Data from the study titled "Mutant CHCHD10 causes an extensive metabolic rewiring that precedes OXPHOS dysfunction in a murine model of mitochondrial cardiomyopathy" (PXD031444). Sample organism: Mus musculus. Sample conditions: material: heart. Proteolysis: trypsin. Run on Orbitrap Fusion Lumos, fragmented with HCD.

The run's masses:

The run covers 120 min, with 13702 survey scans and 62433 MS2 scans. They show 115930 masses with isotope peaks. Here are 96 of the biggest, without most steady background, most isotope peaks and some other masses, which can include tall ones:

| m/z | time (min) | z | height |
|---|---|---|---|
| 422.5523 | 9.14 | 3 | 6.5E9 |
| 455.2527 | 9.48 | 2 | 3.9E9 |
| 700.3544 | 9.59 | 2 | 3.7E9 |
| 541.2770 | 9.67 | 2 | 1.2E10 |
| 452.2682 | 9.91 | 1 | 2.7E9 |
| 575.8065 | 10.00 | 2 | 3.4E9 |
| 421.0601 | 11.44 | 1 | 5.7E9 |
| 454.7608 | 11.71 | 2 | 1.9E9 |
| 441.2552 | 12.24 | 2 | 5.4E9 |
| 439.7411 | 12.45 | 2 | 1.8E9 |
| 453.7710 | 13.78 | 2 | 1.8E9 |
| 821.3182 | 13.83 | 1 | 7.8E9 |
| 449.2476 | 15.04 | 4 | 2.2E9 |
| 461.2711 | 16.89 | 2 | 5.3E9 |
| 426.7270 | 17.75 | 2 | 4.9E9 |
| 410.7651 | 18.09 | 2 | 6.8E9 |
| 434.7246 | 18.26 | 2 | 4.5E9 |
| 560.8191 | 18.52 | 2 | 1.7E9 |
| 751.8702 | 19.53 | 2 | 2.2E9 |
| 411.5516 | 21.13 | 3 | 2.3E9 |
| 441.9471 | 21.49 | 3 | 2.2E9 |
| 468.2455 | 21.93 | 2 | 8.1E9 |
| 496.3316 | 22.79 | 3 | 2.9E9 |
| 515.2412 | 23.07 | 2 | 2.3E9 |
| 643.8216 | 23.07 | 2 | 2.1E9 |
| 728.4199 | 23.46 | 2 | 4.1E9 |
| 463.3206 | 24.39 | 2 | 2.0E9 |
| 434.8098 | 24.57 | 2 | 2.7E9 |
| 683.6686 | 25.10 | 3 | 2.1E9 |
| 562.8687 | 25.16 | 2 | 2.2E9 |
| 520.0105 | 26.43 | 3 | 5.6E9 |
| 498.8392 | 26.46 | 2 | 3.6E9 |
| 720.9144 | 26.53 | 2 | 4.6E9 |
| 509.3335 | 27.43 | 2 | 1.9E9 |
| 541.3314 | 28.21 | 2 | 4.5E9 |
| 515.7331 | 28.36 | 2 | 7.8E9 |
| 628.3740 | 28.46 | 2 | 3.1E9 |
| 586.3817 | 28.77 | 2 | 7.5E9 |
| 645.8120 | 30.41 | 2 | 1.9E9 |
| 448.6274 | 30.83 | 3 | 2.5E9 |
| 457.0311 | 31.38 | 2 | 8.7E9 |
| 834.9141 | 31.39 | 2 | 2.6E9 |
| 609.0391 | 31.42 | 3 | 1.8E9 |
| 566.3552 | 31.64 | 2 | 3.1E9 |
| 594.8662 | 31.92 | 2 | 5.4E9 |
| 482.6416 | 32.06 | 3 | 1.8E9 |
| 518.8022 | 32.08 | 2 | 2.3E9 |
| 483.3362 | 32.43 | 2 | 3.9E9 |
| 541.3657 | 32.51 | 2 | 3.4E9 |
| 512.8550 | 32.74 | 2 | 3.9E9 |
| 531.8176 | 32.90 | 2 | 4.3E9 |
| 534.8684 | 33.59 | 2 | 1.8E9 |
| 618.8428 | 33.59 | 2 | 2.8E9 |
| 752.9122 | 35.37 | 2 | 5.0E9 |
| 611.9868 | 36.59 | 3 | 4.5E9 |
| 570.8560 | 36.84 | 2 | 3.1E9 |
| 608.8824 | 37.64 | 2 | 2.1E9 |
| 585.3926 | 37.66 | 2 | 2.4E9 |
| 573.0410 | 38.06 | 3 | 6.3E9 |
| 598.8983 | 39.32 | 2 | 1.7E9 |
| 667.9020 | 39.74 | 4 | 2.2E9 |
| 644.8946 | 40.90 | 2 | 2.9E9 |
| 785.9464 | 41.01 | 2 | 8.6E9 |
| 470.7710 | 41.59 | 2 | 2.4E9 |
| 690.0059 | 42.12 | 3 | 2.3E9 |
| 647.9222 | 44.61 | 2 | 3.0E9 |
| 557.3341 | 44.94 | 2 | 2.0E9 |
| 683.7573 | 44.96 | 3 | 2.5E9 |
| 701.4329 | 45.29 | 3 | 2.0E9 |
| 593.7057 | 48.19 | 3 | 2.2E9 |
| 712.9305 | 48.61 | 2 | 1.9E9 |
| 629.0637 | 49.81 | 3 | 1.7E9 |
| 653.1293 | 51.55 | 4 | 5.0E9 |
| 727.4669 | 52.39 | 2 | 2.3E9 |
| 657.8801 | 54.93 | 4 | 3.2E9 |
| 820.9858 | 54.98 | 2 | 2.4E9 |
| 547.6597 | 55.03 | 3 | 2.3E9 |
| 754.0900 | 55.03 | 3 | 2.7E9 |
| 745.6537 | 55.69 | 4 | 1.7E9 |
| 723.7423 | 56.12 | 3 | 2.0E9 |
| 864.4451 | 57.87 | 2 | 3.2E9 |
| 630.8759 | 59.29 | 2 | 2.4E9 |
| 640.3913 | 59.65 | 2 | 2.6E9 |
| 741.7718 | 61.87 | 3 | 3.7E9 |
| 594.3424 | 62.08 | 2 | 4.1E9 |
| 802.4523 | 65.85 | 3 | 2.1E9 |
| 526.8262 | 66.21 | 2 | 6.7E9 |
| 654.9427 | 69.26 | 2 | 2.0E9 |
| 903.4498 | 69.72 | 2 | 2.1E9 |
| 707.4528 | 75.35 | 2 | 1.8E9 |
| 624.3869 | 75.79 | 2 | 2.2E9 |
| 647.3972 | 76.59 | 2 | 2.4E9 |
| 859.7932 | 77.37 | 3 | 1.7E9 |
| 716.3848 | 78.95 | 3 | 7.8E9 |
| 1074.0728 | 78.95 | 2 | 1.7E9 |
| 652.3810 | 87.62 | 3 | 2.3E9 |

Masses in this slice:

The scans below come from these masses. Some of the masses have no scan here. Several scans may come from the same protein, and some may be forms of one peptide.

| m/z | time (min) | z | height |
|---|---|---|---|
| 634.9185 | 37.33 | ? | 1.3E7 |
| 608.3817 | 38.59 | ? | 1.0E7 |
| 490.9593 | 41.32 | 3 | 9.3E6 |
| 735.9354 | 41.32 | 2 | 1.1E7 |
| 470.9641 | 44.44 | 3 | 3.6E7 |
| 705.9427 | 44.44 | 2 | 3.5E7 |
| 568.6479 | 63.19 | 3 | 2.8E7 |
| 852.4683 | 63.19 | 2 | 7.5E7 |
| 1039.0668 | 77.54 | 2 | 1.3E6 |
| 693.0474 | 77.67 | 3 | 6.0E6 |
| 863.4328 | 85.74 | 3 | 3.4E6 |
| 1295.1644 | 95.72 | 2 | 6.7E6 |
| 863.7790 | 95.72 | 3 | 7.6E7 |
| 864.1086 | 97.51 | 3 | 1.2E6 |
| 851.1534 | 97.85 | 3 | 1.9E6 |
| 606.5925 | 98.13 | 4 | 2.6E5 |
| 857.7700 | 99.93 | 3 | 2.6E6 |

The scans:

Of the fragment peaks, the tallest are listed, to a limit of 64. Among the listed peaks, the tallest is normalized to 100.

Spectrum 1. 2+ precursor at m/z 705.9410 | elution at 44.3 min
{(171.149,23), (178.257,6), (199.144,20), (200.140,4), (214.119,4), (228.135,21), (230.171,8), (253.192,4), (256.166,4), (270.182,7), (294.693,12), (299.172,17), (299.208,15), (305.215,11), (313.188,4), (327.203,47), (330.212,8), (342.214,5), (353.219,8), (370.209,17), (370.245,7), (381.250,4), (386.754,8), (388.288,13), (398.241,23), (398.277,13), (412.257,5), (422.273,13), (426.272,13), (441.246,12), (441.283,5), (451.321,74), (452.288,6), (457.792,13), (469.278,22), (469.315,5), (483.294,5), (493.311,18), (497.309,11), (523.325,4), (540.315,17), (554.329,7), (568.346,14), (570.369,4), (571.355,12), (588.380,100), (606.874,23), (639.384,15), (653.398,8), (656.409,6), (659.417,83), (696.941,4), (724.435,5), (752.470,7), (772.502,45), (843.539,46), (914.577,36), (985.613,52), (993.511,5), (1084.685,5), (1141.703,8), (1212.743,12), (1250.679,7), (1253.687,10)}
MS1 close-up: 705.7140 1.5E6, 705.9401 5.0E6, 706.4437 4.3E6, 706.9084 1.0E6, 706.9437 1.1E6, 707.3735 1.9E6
Identified fragments:
588.380  y2
659.417  y3
451.321  y1
985.613  y7
327.203  b4
843.539  y5
772.502  y4
914.577  y6
171.149  a2
606.874  y10++
228.135  VAG internal
199.144  b2
493.311  y7++
299.172  AGVA internal
299.208  a4
639.384  b8
568.346  b7
426.272  b5
457.792  y6++
398.277  a5
1212.743  y10
571.355  y9++
497.309  b6
305.215  whole tag
1141.703  y9
270.182  b3
752.470  b9
656.409  y11++
469.315  a6
1084.685  y8
256.166  AAL internal
570.369  y2-H2O
696.941  precursor-H2O++
214.119  AAA internal
313.188  VAAA internal
Top candidate: VVAGVAAALAHK(tmtpro) (confident, 99%)
From: a variant or close relative of Hemoglobin subunit beta-1 (Hbb-b1, P02088)

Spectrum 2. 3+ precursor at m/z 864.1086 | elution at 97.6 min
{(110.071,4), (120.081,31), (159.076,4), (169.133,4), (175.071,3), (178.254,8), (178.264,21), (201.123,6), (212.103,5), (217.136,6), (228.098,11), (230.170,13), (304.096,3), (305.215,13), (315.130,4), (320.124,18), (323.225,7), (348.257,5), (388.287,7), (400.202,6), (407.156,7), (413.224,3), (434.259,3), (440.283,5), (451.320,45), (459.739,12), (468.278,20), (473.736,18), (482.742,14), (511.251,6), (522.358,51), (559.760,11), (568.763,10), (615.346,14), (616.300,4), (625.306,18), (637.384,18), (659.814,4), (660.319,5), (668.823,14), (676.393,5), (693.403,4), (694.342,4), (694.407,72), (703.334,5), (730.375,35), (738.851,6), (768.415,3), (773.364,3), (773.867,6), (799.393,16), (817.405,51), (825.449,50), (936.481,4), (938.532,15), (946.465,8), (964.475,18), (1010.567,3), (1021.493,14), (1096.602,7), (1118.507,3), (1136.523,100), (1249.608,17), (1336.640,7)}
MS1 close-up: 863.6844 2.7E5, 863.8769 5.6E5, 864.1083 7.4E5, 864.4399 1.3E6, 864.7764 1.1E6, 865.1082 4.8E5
Identified fragments:
1136.523  b7
694.407  y4
522.358  y2
817.405  b4
825.449  y5
451.320  y1
730.375  b3
120.081  Imm-F
468.278  b1
637.384  y3
964.475  b5
320.124  FGD internal
1249.608  b8
799.393  b4-H2O
938.532  y6
615.346  b2
1021.493  b6
305.215  whole tag
946.465  b5-H2O
1336.640  b9
407.156  DSFG internal
1096.602  y8
201.123  LS internal
440.283  a1
676.393  y4-H2O
159.076  SA internal
936.481  a5
1118.507  b7-H2O
175.071  SS internal
304.096  MGN(deam) internal
413.224  y5++
Top candidate: (tmtpro)-YFDSFGDLSSASAIMGN(deam)AK(tmtpro) (confident, 99%)
From: Hemoglobin subunit beta-1 (Hbb-b1, P02088) (or a close relative)

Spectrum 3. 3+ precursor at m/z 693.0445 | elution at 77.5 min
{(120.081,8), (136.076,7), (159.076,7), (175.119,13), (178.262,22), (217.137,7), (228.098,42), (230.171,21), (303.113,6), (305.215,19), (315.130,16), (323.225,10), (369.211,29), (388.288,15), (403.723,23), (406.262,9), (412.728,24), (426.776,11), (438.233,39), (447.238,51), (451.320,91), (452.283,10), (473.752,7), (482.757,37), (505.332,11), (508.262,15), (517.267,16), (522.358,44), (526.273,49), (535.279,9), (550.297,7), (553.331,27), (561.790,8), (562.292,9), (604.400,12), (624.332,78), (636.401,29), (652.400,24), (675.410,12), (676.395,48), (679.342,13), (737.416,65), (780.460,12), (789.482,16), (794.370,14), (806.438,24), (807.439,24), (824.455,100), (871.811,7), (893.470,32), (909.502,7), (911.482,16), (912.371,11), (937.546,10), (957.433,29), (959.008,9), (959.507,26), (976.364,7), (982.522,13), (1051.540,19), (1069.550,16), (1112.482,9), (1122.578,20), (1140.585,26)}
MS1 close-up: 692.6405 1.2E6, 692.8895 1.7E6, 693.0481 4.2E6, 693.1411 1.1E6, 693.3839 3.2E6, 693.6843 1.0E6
Identified fragments:
824.455  b5
451.320  y1
624.332  b3
737.416  b4
676.395  y4-NH3
522.358  y2
893.470  b6-H2O
636.401  y3
1140.585  b9
807.439  y5-NH3
806.438  b5-H2O
1122.578  b9-H2O
305.215  whole tag
1051.540  b8-H2O
1069.550  b8
911.482  b6
982.522  b7
675.410  y4-H2O
505.332  y2-NH3
937.546  y6
452.283  b1
120.081  Imm-F
159.076  SA internal
303.113  MGN internal
Top candidate: (tmtpro)-FGDLSSASAIMGNAK(tmtpro) (confident, 99%)
From: Hemoglobin subunit beta-1 (Hbb-b1, P02088) (or a close relative)

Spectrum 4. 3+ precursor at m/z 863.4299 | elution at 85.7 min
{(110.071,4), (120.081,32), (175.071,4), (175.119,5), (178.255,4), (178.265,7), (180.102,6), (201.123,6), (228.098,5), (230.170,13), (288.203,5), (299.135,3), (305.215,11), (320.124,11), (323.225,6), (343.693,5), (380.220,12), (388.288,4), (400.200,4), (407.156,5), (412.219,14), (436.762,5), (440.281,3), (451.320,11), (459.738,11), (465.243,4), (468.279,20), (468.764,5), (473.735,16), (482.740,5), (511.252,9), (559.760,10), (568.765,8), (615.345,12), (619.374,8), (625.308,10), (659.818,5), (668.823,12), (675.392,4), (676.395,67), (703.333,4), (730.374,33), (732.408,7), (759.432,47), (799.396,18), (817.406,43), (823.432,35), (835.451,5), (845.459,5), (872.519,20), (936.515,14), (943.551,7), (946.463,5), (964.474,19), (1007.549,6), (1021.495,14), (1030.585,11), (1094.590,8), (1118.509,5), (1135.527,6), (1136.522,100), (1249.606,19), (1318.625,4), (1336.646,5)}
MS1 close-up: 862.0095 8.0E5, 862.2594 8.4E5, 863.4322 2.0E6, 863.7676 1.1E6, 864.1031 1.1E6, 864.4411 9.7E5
Identified fragments:
1136.522  b7
676.395  y4
759.432  y5-CH4SO
817.406  b4
823.432  y5
730.374  b3
120.081  Imm-F
468.279  b1
872.519  y6-CH4SO
1249.606  b8
964.474  b5
799.396  b4-H2O
936.515  y6
1021.495  b6
412.219  y5++
380.220  y5-CH4SO++
615.345  b2
305.215  whole tag
1030.585  y8-CH4SO
320.124  FGD internal
451.320  y1
619.374  y3
1094.590  y8
943.551  y7-CH4SO
1007.549  y7
201.123  LS internal
468.764  y6++
407.156  DSFG internal
946.463  b5-H2O
436.762  y6-CH4SO++
1336.646  b9
1118.509  b7-H2O
1318.625  b9-H2O
175.071  SS internal
440.281  a1
Top candidate: (tmtpro)-YFDSFGDLSSASAIM(ox)GN(-nh3)AK(tmtpro) (tentative, 40%)
From: Hemoglobin subunit beta-1 (Hbb-b1, P02088) (or a close relative), if the peptide is right

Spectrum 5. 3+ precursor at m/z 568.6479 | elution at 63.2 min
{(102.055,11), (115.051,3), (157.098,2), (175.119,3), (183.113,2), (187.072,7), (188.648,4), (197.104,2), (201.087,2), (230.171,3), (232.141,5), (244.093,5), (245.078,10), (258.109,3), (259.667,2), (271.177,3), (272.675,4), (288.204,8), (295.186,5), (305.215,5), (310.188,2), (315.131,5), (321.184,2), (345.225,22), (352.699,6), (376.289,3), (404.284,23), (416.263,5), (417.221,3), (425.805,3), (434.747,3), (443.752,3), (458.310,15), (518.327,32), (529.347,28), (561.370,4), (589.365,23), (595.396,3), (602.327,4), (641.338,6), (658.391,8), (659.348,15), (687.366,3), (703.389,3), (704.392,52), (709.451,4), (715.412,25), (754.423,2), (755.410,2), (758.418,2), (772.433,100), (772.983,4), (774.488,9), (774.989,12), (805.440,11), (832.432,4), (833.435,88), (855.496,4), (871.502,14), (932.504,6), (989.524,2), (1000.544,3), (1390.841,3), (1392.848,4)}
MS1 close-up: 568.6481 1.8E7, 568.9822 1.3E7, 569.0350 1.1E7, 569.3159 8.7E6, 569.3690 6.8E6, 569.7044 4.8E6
Identified fragments:
772.433  y8
833.435  b5
704.392  b4
518.327  b2
529.347  y5
715.412  y7
404.284  b1
589.365  b3
345.225  y3
458.310  y4
871.502  y9
102.055  Imm-E
805.440  a5
245.078  DE internal
288.204  y2
658.391  y6
187.072  AD internal
932.504  b6
244.093  GGE internal
315.131  GGEA internal
305.215  whole tag
561.370  a3
1000.544  y10
271.177  y2-NH3
258.109  GEA internal
376.289  a1
115.051  GG internal
687.366  b4-NH3
201.087  EA internal
754.423  y8-H2O
157.098  VG internal
989.524  b7
321.184  y6-NH3++
755.410  y8-NH3
Top candidate: (tmtpro)-VNADEVGGEALGRL (confident, 99%)
From: a variant or close relative of Hemoglobin subunit beta-1 (Hbb-b1, P02088)

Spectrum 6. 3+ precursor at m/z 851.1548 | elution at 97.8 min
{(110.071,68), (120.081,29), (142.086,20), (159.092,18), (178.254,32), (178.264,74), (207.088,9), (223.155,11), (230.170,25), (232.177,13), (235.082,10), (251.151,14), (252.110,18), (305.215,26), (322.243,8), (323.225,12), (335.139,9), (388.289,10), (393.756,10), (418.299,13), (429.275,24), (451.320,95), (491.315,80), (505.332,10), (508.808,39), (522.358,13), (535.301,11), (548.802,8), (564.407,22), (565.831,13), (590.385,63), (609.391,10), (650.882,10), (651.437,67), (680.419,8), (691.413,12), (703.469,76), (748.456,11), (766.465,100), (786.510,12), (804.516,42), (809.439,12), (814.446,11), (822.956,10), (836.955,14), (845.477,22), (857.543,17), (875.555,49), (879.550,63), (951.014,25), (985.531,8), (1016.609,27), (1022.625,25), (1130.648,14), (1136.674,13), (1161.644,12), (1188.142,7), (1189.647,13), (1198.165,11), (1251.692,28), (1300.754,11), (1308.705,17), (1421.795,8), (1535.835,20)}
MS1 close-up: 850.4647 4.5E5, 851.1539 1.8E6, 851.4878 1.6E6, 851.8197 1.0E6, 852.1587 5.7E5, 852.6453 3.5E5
Identified fragments:
766.465  y4
451.320  y1
110.071  Imm-H
651.437  y3
879.550  y5
508.808  y6++
120.081  Imm-F
1016.609  y6
305.215  whole tag
951.014  b14++
564.407  y2
845.477  precursor-NH3+++
1535.835  b11
252.110  NH internal
1308.705  b9
251.151  HL internal
836.955  b12++
1130.648  y7
565.831  y7++
223.155  HL-CO internal
748.456  y4-H2O
985.531  b15-H2O++
1421.795  b10
Top candidate: K(tmtpro)VITAFNDDLNHLDSLK(tmtpro) (leaning, 80%); (tmtpro)-KVITAFNDDLNHLDSLK(tmtpro) (doubtful, 15%)
The peaks do not settle the modification site.
From: a variant or close relative of Hemoglobin subunit beta-1 (Hbb-b1, P02088)

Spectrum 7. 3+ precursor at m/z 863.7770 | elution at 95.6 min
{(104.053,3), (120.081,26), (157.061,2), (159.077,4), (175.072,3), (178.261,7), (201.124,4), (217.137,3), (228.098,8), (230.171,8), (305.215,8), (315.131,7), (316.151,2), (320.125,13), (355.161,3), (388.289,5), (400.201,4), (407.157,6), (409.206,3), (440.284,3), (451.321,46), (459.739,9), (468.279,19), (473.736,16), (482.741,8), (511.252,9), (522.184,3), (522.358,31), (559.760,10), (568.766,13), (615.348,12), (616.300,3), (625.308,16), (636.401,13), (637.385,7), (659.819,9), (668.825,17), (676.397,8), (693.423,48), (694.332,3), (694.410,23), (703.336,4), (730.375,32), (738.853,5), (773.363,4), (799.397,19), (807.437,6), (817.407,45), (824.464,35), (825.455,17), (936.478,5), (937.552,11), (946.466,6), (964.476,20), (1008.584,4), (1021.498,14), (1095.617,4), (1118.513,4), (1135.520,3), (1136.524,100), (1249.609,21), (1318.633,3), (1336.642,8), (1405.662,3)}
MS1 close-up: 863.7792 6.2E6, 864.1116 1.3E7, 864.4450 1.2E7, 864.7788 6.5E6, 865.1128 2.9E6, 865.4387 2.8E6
Compared with scan 2, this peptide measures about 0.99 Da lighter. Shared peaks include scan 2's b4, b5, b6, b7, b8, b9, y1 and y2. Moved by the same mass: scan 2's y3 to 636.401, y4 to 693.423, y5 to 824.464, y6 to 937.552, y8 to 1095.617.
Identified fragments:
1136.524  b7
693.423  y4
451.321  y1
817.407  b4
824.464  y5
730.375  b3
522.358  y2
120.081  Imm-F
1249.609  b8
964.476  b5
799.397  b4-H2O
468.279  b1
1021.498  b6
636.401  y3
320.125  FGD internal
615.348  b2
937.552  y6
1336.642  b9
305.215  whole tag
676.397  y4-NH3
807.437  y5-NH3
946.466  b5-H2O
407.157  DSFG internal
936.478  a5
159.077  SA internal
1095.617  y8
201.124  LS internal
1008.584  y7
1118.513  b7-H2O
1318.633  b9-H2O
175.072  SS internal
440.284  a1
104.053  Imm-M
1405.662  b10-H2O
157.061  SS-H2O internal
316.151  DLS internal
Top candidate: (tmtpro)-YFDSFGDLSSASAIMGNAK(tmtpro) (confident, 99%)
From: Hemoglobin subunit beta-1 (Hbb-b1, P02088) (or a close relative)

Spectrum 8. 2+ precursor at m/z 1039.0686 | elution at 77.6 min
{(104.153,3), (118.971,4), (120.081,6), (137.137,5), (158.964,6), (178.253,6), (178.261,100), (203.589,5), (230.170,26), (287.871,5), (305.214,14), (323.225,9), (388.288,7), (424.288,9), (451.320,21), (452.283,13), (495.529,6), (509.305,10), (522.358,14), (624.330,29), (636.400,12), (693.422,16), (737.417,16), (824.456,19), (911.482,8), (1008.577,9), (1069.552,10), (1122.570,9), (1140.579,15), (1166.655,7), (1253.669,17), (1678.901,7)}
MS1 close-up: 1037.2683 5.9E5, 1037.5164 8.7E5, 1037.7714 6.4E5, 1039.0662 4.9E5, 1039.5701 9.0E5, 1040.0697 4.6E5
The same neutral mass as scan 3, at another charge and at about the same time. The peaks in common include scan 3's b4, b5, b6, b8, b9, y1, y2 and y3.
Identified fragments:
624.330  b3
451.320  y1
824.456  b5
1253.669  b10
693.422  y4
737.417  b4
1140.579  b9
305.214  whole tag
522.358  y2
452.283  b1
636.400  y3
1069.552  b8
509.305  b2
1008.577  y7
424.288  a1
1122.570  b9-H2O
911.482  b6
1166.655  y9
120.081  Imm-F
Top candidate: (tmtpro)-FGDLSSASAIMGNAK(tmtpro) (confident, 99%)
From: Hemoglobin subunit beta-1 (Hbb-b1, P02088) (or a close relative)

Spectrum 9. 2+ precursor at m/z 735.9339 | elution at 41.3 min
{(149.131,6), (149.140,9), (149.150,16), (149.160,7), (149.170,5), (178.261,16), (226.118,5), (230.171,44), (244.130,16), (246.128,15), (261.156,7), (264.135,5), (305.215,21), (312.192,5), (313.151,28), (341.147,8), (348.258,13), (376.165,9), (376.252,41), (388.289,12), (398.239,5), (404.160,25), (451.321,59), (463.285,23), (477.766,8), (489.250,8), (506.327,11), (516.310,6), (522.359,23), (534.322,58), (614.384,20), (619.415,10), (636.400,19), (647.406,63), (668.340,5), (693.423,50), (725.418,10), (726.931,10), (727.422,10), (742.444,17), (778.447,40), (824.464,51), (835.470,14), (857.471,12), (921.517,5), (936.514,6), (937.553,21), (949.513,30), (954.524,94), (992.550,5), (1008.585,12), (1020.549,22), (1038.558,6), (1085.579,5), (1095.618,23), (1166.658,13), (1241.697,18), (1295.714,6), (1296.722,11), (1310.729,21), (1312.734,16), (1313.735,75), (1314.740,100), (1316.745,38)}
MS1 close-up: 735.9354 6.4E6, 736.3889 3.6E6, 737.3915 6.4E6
Relative to scan 3, this peptide measures about 606.26 Da lighter. Shared peaks include scan 3's y1, y2, y3 and y6. Moved by the same mass: scan 3's b8 to 463.285 (b2 here), b9 to 534.322 (b3 here).
Identified fragments:
647.406  b4
451.321  y1
534.322  b3
824.464  y5
693.423  y4
376.252  b1
778.447  b5
949.513  b7
1095.618  y8
463.285  b2
522.359  y2
1020.549  b8
937.553  y6
305.215  whole tag
636.400  y3
835.470  b6
348.258  a1
1008.585  y7
506.327  a3
727.422  precursor-NH3++
619.415  a4
726.931  precursor-H2O++
516.310  b3-H2O
992.550  a8
921.517  a7
Top candidate: (tmtpro)-ASAIMGNAK(tmtpro) (confident, 99%)
From: Hemoglobin subunit beta-1 (Hbb-b1, P02088) (or a close relative)

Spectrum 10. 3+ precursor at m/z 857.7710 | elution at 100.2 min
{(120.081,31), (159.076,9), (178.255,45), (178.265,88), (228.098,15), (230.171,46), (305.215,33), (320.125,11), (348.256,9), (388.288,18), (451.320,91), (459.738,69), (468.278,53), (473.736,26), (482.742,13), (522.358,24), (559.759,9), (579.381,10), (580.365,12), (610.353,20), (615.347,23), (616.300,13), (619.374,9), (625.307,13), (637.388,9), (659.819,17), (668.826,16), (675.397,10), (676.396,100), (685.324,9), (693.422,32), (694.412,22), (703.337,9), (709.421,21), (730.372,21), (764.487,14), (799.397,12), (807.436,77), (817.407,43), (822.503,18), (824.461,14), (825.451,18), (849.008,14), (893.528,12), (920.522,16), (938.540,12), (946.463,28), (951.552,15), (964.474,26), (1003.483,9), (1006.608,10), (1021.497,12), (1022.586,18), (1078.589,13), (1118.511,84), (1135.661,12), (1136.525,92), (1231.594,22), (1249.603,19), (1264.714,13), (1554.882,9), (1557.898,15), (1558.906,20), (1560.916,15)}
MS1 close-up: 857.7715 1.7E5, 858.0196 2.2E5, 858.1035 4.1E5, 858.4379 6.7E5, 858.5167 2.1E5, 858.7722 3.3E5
Identified fragments: -
Top candidate: unknown

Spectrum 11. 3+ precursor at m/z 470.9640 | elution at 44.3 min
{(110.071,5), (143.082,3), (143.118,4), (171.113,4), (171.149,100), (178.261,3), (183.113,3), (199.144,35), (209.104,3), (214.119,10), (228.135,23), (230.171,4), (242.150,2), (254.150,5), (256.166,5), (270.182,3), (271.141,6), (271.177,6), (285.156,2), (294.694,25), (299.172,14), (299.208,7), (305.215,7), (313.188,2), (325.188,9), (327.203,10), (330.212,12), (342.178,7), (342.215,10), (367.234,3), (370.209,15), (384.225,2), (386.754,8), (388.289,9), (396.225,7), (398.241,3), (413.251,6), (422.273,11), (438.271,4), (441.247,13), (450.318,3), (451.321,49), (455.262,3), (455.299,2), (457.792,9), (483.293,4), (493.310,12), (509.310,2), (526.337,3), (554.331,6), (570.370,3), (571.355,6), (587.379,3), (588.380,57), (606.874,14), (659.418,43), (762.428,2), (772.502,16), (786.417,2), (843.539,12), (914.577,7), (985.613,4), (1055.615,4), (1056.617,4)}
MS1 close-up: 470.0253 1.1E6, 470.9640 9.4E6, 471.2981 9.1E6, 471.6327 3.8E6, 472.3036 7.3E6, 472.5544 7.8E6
The same neutral mass as scan 1, at another charge and at about the same time. Shared peaks include scan 1's y4, y5, y6, y6++, y7, y7++, y9++ and y10++.
Identified fragments:
171.149  a2
588.380  y2
451.321  y1
659.418  y3
199.144  b2
294.694  y2++
228.135  VAG internal
772.502  y4
606.874  y10++
299.172  AGVA internal
493.310  y7++
330.212  y3++
843.539  y5
422.273  y5++
327.203  b4
214.119  AAA internal
457.792  y6++
386.754  y4++
299.208  a4
914.577  y6
305.215  whole tag
571.355  y9++
256.166  AAL internal
110.071  Imm-H
171.113  VA internal
985.613  y7
143.118  VA-CO internal
143.082  AA internal
209.104  AH internal
570.370  y2-H2O
270.182  b3
313.188  VAAA internal
242.150  VAA internal
Top candidate: VVAGVAAALAHK(tmtpro) (confident, 99%)
From: a variant or close relative of Hemoglobin subunit beta-1 (Hbb-b1, P02088)

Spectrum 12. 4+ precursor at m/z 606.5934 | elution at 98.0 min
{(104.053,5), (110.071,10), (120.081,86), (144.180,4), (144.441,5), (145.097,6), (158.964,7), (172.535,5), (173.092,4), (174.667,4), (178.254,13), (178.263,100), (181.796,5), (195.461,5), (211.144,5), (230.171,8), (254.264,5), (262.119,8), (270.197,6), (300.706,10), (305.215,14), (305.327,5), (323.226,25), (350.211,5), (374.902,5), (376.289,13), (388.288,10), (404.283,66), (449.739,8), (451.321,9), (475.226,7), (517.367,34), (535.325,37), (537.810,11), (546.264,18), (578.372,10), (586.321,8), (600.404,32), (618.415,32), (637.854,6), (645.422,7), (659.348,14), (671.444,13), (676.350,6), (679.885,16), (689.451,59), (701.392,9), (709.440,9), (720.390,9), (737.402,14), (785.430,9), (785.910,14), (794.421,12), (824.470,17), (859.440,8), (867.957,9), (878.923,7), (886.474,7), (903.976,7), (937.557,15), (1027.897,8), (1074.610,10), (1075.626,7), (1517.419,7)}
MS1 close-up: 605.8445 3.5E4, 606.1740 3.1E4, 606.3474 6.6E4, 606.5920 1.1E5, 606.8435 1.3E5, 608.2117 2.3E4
Identified fragments:
120.081  Imm-F
404.283  b1
689.451  b4
517.367  b2
618.415  b3
600.404  b3-H2O
679.885  y9++
305.215  whole tag
785.910  y11-NH3++
737.402  y10++
376.289  a1
671.444  b4-H2O
794.421  y11++
110.071  Imm-H
451.321  y1
867.957  y12++
262.119  FN internal
859.440  y12-NH3++
145.097  TA-CO internal
173.092  TA internal
Top candidate: (tmtpro)-VITAFNDDLNHLDSLK(tmtpro) (confident, 99%)
From: a variant or close relative of Hemoglobin subunit beta-1 (Hbb-b1, P02088)

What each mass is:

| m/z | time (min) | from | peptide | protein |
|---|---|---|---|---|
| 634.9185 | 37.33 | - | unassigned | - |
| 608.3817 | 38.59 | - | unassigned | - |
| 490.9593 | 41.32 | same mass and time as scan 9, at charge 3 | (tmtpro)-ASAIMGNAK(tmtpro) | Hbb-b1 (or a close relative) |
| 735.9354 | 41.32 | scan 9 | (tmtpro)-ASAIMGNAK(tmtpro) | Hbb-b1 (or a close relative) |
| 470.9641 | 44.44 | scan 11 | VVAGVAAALAHK(tmtpro) | a variant or close relative of Hbb-b1 |
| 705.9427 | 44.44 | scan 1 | VVAGVAAALAHK(tmtpro) | a variant or close relative of Hbb-b1 |
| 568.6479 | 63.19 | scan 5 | (tmtpro)-VNADEVGGEALGRL | a variant or close relative of Hbb-b1 |
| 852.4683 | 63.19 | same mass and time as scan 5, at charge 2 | (tmtpro)-VNADEVGGEALGRL | a variant or close relative of Hbb-b1 |
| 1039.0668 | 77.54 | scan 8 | (tmtpro)-FGDLSSASAIMGNAK(tmtpro) | Hbb-b1 (or a close relative) |
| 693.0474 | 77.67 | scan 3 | (tmtpro)-FGDLSSASAIMGNAK(tmtpro) | Hbb-b1 (or a close relative) |
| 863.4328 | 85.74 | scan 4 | (tmtpro)-YFDSFGDLSSASAIM(ox)GN(-nh3)AK(tmtpro) (only a guess) | Hbb-b1 (or a close relative), if the peptide is right |
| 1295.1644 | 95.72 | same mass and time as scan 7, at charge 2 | (tmtpro)-YFDSFGDLSSASAIMGNAK(tmtpro) | Hbb-b1 (or a close relative) |
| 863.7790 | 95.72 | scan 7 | (tmtpro)-YFDSFGDLSSASAIMGNAK(tmtpro) | Hbb-b1 (or a close relative) |
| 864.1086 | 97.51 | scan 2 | (tmtpro)-YFDSFGDLSSASAIMGN(deam)AK(tmtpro) | Hbb-b1 (or a close relative) |
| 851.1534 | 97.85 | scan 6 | K(tmtpro)VITAFNDDLNHLDSLK(tmtpro) (site uncertain) | a variant or close relative of Hbb-b1 |
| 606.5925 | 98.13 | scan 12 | (tmtpro)-VITAFNDDLNHLDSLK(tmtpro) | a variant or close relative of Hbb-b1 |
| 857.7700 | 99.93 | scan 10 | unassigned | - |

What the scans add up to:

- Scans 1, 2, 3, 5, 6, 7, 8, 9, 11 and 12: 7 peptides of Hemoglobin subunit beta-1 (Hbb-b1, P02088) or of its close relatives. Scan 4 may belong here too.